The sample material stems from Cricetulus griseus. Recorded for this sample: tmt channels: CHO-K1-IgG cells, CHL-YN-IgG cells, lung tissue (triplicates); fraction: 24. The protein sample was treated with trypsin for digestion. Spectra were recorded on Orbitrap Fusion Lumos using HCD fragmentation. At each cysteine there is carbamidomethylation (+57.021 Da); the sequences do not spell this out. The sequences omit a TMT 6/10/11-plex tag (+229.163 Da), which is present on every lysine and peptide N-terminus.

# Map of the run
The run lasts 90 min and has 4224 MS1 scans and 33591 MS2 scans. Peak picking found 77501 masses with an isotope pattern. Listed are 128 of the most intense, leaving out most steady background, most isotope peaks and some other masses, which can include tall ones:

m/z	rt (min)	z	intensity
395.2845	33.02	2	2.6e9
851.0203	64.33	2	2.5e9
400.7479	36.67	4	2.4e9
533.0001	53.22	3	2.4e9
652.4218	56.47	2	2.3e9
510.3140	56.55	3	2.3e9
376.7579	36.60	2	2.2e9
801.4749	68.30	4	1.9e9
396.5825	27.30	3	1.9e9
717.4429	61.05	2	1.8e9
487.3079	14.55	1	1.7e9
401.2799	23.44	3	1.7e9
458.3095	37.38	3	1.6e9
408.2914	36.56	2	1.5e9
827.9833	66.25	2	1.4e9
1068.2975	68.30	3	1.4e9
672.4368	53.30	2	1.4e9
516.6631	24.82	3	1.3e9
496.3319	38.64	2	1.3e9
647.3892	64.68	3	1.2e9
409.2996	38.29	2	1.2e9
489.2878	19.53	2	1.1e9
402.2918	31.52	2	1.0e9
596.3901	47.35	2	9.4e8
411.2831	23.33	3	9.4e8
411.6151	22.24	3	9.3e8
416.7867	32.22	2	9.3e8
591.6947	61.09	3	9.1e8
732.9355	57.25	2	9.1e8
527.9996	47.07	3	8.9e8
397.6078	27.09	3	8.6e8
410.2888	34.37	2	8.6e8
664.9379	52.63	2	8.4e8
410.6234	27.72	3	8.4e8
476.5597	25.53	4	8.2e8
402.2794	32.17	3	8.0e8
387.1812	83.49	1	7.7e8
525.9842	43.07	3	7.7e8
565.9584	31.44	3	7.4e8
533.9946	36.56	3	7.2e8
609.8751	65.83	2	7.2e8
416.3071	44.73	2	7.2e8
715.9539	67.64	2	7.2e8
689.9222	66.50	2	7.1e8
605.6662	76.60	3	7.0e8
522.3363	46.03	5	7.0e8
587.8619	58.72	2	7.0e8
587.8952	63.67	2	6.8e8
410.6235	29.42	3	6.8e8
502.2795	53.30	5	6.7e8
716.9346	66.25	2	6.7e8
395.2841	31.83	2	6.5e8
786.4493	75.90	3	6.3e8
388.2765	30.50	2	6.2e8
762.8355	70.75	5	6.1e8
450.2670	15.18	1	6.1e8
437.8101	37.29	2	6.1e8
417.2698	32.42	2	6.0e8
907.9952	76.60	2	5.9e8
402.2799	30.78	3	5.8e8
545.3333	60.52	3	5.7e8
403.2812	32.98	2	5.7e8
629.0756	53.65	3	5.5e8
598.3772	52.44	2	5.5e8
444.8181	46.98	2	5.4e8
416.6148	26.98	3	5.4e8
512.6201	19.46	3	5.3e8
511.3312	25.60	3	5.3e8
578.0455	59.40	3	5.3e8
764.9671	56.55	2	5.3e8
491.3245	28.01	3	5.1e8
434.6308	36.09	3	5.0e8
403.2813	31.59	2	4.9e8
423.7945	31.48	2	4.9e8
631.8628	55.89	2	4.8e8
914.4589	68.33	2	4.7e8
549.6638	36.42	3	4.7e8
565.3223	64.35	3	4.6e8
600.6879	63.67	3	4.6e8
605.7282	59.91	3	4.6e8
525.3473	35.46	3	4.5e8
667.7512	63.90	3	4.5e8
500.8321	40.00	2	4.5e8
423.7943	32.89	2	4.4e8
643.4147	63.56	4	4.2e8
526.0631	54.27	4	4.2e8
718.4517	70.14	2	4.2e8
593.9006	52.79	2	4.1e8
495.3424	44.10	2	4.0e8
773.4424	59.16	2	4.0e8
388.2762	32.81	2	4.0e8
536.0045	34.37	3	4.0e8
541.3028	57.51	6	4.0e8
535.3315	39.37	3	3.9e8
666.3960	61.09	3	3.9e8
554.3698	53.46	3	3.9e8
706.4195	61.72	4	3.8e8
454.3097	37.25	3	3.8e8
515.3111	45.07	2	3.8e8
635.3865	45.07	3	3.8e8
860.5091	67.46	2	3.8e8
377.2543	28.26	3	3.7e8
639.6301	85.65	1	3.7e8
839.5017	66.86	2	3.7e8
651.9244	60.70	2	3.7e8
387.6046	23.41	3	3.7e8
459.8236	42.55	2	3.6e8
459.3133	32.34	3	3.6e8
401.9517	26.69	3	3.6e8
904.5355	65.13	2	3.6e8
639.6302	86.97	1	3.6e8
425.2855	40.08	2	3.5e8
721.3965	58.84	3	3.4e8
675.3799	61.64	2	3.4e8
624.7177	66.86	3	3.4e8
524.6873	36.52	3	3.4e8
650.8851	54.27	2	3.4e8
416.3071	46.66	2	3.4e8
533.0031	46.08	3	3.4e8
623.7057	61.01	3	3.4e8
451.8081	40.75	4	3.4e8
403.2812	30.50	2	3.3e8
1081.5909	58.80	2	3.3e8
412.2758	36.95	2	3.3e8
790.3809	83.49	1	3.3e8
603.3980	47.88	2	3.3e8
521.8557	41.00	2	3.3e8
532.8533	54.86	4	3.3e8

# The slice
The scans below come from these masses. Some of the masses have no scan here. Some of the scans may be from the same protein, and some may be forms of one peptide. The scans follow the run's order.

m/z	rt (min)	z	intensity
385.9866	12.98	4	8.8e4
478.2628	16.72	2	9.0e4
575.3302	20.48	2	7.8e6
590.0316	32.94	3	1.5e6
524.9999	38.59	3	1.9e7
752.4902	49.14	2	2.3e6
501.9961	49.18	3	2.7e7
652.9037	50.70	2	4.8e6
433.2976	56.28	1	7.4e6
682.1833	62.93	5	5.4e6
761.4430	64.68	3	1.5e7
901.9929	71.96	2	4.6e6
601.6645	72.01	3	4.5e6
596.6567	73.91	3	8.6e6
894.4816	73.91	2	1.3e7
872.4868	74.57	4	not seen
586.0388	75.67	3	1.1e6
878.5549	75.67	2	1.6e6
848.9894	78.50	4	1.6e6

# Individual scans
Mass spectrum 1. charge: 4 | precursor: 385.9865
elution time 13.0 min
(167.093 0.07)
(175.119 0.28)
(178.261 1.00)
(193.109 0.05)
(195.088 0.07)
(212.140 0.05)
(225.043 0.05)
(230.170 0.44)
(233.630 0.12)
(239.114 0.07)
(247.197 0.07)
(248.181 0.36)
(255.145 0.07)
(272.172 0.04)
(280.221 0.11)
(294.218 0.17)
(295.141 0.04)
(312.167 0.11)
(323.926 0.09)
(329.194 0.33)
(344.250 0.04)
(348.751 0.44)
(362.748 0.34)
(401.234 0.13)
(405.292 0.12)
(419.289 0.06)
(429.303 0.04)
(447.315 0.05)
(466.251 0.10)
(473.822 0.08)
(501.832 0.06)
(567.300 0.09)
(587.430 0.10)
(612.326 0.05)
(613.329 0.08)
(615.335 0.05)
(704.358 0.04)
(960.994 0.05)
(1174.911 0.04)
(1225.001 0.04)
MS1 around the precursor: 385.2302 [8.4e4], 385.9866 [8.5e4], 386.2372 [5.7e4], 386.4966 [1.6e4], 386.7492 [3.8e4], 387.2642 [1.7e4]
Candidates:
1. KHLHTHGPR [high]
Identified fragments: y1 = 175.119 | y2 = 272.172 | y3 = 329.194 | y4 = 466.251 | y4^2+ = 233.630 | y5 = 567.300 | y6 = 704.358 | b1 = 587.430 | b1^2+ = 294.218 | b2^2+ = 362.748 | b3^2+ = 419.289 | y2-NH3 = 255.145 | y3-NH3 = 312.167 | tag ion = 230.170

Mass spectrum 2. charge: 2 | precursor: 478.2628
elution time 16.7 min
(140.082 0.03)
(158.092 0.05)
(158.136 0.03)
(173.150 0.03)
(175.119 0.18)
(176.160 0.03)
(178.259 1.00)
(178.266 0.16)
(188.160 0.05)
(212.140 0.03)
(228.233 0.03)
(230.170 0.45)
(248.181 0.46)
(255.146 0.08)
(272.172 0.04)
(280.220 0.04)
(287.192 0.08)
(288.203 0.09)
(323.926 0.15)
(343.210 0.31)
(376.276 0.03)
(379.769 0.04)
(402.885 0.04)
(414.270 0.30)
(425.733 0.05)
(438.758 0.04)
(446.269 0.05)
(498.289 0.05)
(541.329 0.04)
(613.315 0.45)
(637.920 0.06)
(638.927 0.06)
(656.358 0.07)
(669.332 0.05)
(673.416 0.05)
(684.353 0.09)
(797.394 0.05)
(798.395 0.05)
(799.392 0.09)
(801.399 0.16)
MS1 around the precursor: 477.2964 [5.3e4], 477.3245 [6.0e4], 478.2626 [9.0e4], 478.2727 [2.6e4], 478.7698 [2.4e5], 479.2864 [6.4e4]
Candidates:
1. GPGGDAPR [medium]
Identified fragments: y1 = 175.119 | y2 = 272.172 | y3 = 343.210 | y7 = 669.332 | b1 = 287.192 | b4 = 498.289 | b5 = 613.315 | b6 = 684.353 | y1-NH3 = 158.092 | y2-NH3 = 255.146 | a6 = 656.358 | tag ion = 230.170

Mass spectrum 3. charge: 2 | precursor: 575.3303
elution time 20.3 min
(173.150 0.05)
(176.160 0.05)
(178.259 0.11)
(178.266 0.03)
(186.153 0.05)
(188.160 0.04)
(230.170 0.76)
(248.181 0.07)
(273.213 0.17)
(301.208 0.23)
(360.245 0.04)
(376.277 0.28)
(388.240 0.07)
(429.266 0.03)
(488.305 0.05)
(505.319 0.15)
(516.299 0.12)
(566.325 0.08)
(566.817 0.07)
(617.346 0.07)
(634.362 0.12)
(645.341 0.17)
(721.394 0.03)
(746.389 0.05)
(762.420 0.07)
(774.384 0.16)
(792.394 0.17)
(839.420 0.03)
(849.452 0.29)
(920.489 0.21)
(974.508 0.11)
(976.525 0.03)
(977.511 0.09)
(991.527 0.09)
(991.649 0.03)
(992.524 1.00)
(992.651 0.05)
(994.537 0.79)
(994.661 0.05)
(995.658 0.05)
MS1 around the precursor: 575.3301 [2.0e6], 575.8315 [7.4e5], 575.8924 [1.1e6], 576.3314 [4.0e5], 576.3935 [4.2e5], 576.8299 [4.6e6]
Candidates:
1. AAGTDEK [medium]
Identified fragments: y1 = 376.277 | y2 = 505.319 | y4 = 721.394 | y6 = 849.452 | b1 = 301.208 | b3 = 429.266 | b5 = 645.341 | b6 = 774.384 | a1 = 273.213 | a5 = 617.346 | a6 = 746.389 | parent-H2O^2+ = 566.325 | parent-NH3^2+ = 566.817 | tag ion = 230.170

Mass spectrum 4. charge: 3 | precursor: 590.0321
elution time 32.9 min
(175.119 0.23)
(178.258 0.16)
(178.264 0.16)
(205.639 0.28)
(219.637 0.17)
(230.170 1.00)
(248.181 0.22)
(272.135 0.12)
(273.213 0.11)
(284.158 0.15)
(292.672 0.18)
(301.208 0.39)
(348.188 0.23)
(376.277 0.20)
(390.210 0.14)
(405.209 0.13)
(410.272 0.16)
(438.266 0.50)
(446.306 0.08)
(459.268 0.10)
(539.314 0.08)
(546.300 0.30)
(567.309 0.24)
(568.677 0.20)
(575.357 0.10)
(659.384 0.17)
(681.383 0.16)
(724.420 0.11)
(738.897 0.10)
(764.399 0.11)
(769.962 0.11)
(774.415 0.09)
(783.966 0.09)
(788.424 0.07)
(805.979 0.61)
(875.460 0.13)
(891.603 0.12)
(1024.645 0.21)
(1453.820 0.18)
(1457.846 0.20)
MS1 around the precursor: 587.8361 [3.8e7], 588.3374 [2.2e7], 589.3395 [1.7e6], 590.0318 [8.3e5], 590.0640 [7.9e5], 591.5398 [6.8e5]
Candidates:
1. GTSSTTITGKK [fairly high]
Identified fragments: y1 = 376.277 | y4 = 891.603 | y4^2+ = 446.306 | b6 = 764.399 | tag ion = 230.170

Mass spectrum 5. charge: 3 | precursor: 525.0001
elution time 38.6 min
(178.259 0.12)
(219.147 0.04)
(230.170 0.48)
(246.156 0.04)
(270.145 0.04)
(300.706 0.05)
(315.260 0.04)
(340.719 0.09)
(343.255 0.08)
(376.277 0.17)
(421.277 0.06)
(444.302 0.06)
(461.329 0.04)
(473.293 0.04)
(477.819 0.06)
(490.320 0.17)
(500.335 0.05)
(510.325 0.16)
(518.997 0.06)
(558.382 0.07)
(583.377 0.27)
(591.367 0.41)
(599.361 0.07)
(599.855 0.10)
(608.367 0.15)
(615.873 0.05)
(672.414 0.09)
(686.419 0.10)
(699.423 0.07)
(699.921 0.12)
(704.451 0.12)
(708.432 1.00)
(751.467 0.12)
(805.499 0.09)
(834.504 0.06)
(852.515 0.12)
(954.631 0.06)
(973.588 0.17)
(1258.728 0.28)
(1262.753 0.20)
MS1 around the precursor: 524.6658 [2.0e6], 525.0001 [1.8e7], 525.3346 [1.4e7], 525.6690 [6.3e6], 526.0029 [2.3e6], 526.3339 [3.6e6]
Candidates:
1. LTRPATITNK [high]
Identified fragments: y1 = 376.277 | y2 = 490.320 | y3 = 591.367 | y4 = 704.451 | y5 = 805.499 | y7 = 973.588 | y9^2+ = 615.873 | b1 = 343.255 | b2 = 444.302 | b3^2+ = 300.706 | b9^2+ = 599.361 | y2-NH3 = 473.293 | b3-NH3 = 583.377 | b4-NH3^2+ = 340.719 | b5-NH3 = 751.467 | b6-NH3 = 852.515 | a1 = 315.260 | parent-H2O^3+ = 518.997 | internal PAT = 270.145 | tag ion = 230.170

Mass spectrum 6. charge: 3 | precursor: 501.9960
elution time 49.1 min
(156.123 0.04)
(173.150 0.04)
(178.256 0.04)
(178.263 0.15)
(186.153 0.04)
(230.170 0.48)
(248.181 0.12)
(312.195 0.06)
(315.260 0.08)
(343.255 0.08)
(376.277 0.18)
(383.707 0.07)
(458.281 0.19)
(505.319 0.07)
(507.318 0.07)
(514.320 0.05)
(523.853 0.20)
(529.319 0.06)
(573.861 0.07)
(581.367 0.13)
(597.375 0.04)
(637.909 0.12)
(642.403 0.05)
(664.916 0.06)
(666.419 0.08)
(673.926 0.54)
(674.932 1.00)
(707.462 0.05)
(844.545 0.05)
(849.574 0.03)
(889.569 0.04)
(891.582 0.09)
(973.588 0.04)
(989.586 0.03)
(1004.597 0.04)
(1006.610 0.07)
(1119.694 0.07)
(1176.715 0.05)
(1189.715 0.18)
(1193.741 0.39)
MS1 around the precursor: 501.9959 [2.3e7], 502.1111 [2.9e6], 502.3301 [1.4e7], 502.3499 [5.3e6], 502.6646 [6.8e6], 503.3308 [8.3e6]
Candidates:
1. IDALKEK [medium]
2. LDALKEK [very low]
Leucine and isoleucine cannot be told apart here.
Identified fragments (top candidate): y1 = 376.277 | y2 = 505.319 | y5^2+ = 523.853 | y6^2+ = 581.367 | b1 = 343.255 | b2 = 458.281 | b3 = 529.319 | b4 = 642.403 | a1 = 315.260 | tag ion = 230.170

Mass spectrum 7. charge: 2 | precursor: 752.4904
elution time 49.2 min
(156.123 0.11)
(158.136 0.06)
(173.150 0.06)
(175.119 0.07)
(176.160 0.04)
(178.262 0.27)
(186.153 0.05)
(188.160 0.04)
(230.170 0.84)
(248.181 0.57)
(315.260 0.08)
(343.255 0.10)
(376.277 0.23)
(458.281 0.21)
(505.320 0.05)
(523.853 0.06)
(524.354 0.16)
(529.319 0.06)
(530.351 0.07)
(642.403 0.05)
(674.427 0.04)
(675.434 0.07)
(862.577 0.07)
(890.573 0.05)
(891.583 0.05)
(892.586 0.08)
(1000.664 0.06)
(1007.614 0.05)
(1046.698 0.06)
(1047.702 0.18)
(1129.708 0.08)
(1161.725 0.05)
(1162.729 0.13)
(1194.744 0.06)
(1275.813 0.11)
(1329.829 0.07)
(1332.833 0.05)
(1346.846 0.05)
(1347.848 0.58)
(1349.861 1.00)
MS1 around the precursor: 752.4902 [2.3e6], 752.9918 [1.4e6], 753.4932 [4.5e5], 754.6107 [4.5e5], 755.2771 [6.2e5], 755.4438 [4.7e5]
Candidates:
1. IDALKEK [medium]
2. LDALKEK [very low]
Leucine and isoleucine cannot be told apart here.
Identified fragments (top candidate): y1 = 376.277 | y2 = 505.320 | y3 = 862.577 | y5 = 1046.698 | y5^2+ = 523.853 | y6 = 1161.725 | b1 = 343.255 | b2 = 458.281 | b3 = 529.319 | b4 = 642.403 | a1 = 315.260 | tag ion = 230.170

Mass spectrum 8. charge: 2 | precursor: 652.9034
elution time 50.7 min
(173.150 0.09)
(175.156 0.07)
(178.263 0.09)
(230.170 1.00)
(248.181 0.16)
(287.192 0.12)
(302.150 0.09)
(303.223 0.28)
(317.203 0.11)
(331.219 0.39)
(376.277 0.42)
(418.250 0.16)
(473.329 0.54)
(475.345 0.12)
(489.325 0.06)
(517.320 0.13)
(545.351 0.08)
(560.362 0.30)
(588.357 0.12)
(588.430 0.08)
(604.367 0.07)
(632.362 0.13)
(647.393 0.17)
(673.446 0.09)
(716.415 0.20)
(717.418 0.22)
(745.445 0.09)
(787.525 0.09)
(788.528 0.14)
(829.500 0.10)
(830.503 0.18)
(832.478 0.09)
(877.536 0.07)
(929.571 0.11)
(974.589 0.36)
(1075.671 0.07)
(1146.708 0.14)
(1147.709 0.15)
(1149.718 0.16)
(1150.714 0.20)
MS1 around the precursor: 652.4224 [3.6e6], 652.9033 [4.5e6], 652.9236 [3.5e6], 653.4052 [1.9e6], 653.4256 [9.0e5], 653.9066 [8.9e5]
Candidates:
1. TPGFISPK [high]
Identified fragments: y1 = 376.277 | y2 = 473.329 | y3 = 560.362 | y4 = 673.446 | y6 = 877.536 | y7 = 974.589 | b1 = 331.219 | b4 = 632.362 | b5 = 745.445 | b6 = 832.478 | a1 = 303.223 | a4 = 604.367 | internal PGF = 302.150 | tag ion = 230.170
Probably co-isolated: STVAQLVK/2 at m/z 652.42, with b2 = 418.250 | y2 = 475.345 | b3 = 517.320 | b4 = 588.357 | y3 = 588.430 | b5 = 716.415 | y5 = 787.525 | b6 = 829.500

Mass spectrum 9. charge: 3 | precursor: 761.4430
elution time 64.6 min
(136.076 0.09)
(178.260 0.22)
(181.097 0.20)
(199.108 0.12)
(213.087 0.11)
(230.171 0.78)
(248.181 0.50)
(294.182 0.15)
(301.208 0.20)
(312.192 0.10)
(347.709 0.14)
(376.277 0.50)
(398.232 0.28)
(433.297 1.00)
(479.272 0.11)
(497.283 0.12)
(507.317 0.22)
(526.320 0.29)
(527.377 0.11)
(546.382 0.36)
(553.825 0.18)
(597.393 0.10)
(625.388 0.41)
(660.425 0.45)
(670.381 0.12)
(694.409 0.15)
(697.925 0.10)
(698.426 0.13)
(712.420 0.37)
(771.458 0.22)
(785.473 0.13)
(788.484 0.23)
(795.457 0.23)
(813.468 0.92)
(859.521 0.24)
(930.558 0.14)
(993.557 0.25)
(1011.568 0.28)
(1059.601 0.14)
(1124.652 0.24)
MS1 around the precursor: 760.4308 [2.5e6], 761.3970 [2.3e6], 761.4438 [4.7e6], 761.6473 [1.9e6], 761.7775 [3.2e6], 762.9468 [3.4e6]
Candidates:
1. APQVSTPTLVEAAQNLGK [high]
Identified fragments: y1 = 376.277 | y2 = 433.297 | y3 = 546.382 | y4 = 660.425 | y5 = 788.484 | y6 = 859.521 | y7 = 930.558 | y8 = 1059.601 | b1 = 301.208 | b3 = 526.320 | b4 = 625.388 | b5 = 712.420 | b6 = 813.468 | b8 = 1011.568 | b9 = 1124.652 | y5-NH3 = 771.458 | b5-H2O = 694.409 | b6-H2O = 795.457 | b8-H2O = 993.557 | a4 = 597.393 | a6 = 785.473 | internal TP-H2O = 181.097 | internal TP = 199.108 | internal PTL-H2O = 294.182 | internal PTL = 312.192 | tag ion = 230.171

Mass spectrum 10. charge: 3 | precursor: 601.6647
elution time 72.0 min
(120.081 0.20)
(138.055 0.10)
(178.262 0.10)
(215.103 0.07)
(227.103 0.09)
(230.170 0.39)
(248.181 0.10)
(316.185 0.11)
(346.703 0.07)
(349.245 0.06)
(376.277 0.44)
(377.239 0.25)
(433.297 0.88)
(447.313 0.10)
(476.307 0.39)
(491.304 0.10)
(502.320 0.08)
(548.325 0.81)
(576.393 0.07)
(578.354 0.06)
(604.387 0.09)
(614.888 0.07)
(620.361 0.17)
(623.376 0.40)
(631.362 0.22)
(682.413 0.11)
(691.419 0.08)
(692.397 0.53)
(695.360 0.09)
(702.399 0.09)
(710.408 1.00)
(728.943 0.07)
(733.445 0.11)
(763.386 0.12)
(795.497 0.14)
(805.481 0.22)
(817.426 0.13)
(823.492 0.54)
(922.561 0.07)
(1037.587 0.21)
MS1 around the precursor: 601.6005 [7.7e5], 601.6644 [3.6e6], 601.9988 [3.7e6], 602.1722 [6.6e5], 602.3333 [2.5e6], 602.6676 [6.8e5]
Candidates:
1. TVM(ox)GEFAAFLDK [fairly high]
Identified fragments: y1 = 376.277 | y2 = 491.304 | y3 = 604.387 | b5 = 763.386 | y4-H2O = 733.445 | y5-NH3 = 805.481 | imm(F) = 120.081 | tag ion = 230.170

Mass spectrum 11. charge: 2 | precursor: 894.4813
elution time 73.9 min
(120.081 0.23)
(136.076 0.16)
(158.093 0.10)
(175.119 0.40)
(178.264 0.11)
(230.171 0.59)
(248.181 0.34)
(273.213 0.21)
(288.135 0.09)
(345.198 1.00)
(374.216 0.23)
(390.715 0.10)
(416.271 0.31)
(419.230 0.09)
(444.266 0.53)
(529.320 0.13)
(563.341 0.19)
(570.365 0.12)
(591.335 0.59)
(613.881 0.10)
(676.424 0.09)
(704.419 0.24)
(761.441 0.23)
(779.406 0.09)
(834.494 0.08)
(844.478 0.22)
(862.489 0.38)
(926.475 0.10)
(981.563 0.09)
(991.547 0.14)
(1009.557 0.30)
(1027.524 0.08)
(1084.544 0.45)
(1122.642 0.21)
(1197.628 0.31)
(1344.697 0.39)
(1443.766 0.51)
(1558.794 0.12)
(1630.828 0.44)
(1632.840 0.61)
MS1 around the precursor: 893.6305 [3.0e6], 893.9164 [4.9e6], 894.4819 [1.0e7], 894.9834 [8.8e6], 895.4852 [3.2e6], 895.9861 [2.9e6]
Candidates:
1. DVFLGTFLYEQAR [high]
Identified fragments: y1 = 175.119 | y3 = 374.216 | y6 = 779.406 | y7 = 926.475 | y8 = 1027.524 | y9 = 1084.544 | y10 = 1197.628 | y11 = 1344.697 | y12 = 1443.766 | b1 = 345.198 | b2 = 444.266 | b3 = 591.335 | b4 = 704.419 | b5 = 761.441 | b6 = 862.489 | b7 = 1009.557 | b8 = 1122.642 | y1-NH3 = 158.093 | b6-H2O = 844.478 | b7-H2O = 991.547 | a2 = 416.271 | a3 = 563.341 | a4 = 676.424 | a6 = 834.494 | a7 = 981.563 | internal FLGT = 419.230 | imm(F) = 120.081 | imm(Y) = 136.076 | tag ion = 230.171

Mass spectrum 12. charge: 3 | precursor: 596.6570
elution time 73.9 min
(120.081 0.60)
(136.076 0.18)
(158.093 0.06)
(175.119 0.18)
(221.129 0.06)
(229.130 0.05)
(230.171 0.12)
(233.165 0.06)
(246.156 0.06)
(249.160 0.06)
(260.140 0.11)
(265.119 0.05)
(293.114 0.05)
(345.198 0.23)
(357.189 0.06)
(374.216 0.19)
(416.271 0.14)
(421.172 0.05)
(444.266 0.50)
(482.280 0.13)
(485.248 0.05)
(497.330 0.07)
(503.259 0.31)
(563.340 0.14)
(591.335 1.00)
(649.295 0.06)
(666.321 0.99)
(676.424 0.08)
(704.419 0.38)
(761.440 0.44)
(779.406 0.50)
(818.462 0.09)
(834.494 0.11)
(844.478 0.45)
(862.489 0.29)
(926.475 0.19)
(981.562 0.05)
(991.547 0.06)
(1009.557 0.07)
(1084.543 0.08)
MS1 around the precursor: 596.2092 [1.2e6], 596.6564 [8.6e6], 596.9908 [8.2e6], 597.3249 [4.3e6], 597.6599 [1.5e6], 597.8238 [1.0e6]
Same neutral mass as scan 11, in a different charge state and at about the same time. The peaks in common include scan 11's b5, b6, b7, y1, y3, y6, y7 and y9.
Candidates:
1. DVFLGTFLYEQAR [high]
Identified fragments: y1 = 175.119 | y2 = 246.156 | y3 = 374.216 | y4 = 503.259 | y5 = 666.321 | y6 = 779.406 | y7 = 926.475 | y9 = 1084.543 | b1 = 345.198 | b2 = 444.266 | b3 = 591.335 | b4 = 704.419 | b5 = 761.440 | b6 = 862.489 | b7 = 1009.557 | y1-NH3 = 158.093 | y2-NH3 = 229.130 | y3-NH3 = 357.189 | y4-H2O = 485.248 | y5-NH3 = 649.295 | b6-H2O = 844.478 | b7-H2O = 991.547 | a2 = 416.271 | a3 = 563.340 | a4 = 676.424 | a6 = 834.494 | a7 = 981.562 | internal YE-CO = 265.119 | internal YE = 293.114 | internal YEQ = 421.172 | imm(F) = 120.081 | imm(Y) = 136.076 | tag ion = 230.171

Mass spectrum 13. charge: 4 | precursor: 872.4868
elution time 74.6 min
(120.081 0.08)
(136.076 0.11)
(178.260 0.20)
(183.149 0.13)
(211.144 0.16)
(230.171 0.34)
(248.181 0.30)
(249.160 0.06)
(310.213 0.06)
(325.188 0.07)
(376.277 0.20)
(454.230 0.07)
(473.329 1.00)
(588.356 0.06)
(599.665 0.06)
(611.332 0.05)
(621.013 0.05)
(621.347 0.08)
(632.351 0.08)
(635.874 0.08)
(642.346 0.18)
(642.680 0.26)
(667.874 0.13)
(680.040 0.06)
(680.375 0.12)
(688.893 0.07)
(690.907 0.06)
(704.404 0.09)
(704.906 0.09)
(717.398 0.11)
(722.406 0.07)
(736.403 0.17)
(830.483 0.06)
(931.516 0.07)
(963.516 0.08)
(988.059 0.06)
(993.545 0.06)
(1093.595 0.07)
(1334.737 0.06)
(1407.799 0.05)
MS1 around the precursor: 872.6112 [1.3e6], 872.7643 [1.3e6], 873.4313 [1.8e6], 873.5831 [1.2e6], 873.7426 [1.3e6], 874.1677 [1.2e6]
Candidates: no confident match

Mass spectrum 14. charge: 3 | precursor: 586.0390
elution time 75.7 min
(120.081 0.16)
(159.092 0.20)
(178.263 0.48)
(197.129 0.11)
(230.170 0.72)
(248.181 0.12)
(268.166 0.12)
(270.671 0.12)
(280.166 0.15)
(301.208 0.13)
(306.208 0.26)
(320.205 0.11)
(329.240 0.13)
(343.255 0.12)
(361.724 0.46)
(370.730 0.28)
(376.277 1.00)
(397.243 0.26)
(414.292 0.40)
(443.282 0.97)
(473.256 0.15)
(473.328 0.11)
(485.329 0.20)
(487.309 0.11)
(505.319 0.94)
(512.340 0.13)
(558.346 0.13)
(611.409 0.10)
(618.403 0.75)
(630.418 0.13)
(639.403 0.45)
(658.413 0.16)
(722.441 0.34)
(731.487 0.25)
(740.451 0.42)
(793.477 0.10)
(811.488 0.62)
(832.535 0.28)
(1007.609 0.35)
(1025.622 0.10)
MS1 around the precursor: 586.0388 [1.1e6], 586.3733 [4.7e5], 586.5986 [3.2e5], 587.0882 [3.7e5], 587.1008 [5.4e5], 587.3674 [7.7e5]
Candidates:
1. VNPVTALTLLEK [high]
Identified fragments: y1 = 376.277 | y2 = 505.319 | y3 = 618.403 | y4 = 731.487 | y5 = 832.535 | b1 = 329.240 | b2 = 443.282 | b4 = 639.403 | b5 = 740.451 | b6 = 811.488 | b8 = 1025.622 | y2-H2O = 487.309 | b5-H2O = 722.441 | b6-H2O = 793.477 | b8-H2O = 1007.609 | a3 = 512.340 | a4 = 611.409 | internal PV = 197.129 | tag ion = 230.170

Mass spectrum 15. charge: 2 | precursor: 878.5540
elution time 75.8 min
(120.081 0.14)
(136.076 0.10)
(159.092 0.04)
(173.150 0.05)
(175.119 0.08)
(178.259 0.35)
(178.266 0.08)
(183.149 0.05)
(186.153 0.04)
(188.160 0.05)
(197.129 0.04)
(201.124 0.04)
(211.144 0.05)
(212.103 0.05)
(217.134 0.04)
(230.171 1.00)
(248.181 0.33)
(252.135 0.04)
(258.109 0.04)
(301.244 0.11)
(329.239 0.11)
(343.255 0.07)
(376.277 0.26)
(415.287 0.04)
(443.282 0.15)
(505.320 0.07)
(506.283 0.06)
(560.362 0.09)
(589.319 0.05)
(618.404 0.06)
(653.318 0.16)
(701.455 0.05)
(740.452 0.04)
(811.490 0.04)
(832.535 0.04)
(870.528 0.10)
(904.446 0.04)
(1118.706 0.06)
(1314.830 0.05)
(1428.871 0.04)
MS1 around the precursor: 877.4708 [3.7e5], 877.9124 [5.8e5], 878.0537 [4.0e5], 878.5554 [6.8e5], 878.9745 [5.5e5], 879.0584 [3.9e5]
The same neutral mass as scan 14, in a different charge state and at about the same time. Recurring here: scan 14's b1, b2, b5, b6, y1, y2, y3 and y5.
Candidates:
1. VNPVTALTLLEK [high]
Identified fragments: y1 = 376.277 | y2 = 505.320 | y3 = 618.404 | y5 = 832.535 | b1 = 329.239 | b2 = 443.282 | b5 = 740.452 | b6 = 811.490 | a1 = 301.244 | a2 = 415.287 | tag ion = 230.171

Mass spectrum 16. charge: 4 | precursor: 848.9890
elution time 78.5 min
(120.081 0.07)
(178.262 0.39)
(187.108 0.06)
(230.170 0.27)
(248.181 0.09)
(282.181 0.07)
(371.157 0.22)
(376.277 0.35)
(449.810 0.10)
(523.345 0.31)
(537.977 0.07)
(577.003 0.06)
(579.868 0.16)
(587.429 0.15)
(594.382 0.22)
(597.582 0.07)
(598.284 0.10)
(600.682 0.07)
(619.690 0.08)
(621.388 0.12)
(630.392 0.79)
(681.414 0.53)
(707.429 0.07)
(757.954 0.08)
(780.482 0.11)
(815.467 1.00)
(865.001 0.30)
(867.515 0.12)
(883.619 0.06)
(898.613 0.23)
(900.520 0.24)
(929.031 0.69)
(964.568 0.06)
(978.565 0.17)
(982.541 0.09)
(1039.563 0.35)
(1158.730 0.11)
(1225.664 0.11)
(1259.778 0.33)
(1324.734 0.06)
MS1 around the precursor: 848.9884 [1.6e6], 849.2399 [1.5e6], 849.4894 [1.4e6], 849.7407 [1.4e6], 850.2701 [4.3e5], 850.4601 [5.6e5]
Candidates:
1. KPTLPYTPGTDVAGVIVSVGDSVSAFK [high]
Identified fragments: y1 = 376.277 | y2 = 523.345 | y3 = 594.382 | y4 = 681.414 | y5 = 780.482 | y6 = 867.515 | y7 = 982.541 | y8 = 1039.563 | y10 = 1225.664 | y11 = 1324.734 | b1 = 587.429 | b4 = 898.613 | b4^2+ = 449.810 | b6 = 1158.730 | b6^2+ = 579.868 | b7 = 1259.778 | b7^2+ = 630.392 | b9^2+ = 707.429 | b10^2+ = 757.954 | b11^2+ = 815.467 | b12^2+ = 865.001 | b13^2+ = 900.520 | b14^2+ = 929.031 | b15^2+ = 978.565 | b7-H2O^2+ = 621.388 | internal VS = 187.108 | internal PGTD = 371.157 | imm(F) = 120.081 | tag ion = 230.170

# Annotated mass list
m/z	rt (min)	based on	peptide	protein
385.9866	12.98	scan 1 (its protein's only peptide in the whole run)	KHLHTHGPR	YY1 transcription factor (A0A8C2QH45) (rests on one peptide)
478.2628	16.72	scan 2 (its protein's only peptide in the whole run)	GPGGDAPR (uncertain)	Helicase SRCAP-like protein (A0A061IF06), if the peptide is right (rests on one peptide)
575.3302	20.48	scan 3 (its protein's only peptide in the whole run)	AAGTDEK (uncertain)	Slc39a14, if the peptide is right (rests on one peptide)
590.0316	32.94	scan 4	GTSSTTITGKK	Plg
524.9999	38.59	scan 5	LTRPATITNK	Plg
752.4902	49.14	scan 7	IDALKEK (I or L uncertain)	Alb
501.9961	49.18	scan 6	IDALKEK (I or L uncertain)	Alb
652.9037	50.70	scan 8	TPGFISPK	Nup153
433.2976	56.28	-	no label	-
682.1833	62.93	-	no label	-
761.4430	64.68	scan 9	APQVSTPTLVEAAQNLGK	Alb
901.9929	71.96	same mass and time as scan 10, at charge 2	TVM(ox)GEFAAFLDK	Alb
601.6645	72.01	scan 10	TVM(ox)GEFAAFLDK	Alb
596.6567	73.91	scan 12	DVFLGTFLYEQAR	Alb
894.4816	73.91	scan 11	DVFLGTFLYEQAR	Alb
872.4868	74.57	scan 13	no label	-
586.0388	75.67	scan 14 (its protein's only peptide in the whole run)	VNPVTALTLLEK	Exoc6b (rests on one peptide)
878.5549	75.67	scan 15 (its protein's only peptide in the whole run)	VNPVTALTLLEK	Exoc6b (rests on one peptide)
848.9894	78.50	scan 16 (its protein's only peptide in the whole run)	KPTLPYTPGTDVAGVIVSVGDSVSAFK	Cryz (rests on one peptide)

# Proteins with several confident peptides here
- Scans 4 and 5: 2 peptides of Plasminogen (Plg, A0A8C2N258). These scans cover residues 387-397 and 672-681 of its 811 residues.
- Scans 6, 7, 9, 10, 11 and 12: 4 peptides of Albumin (Alb, A0A8C2L9J6). These scans cover residues 206-212, 348-360, 439-456 and 570-581 of its 608 residues.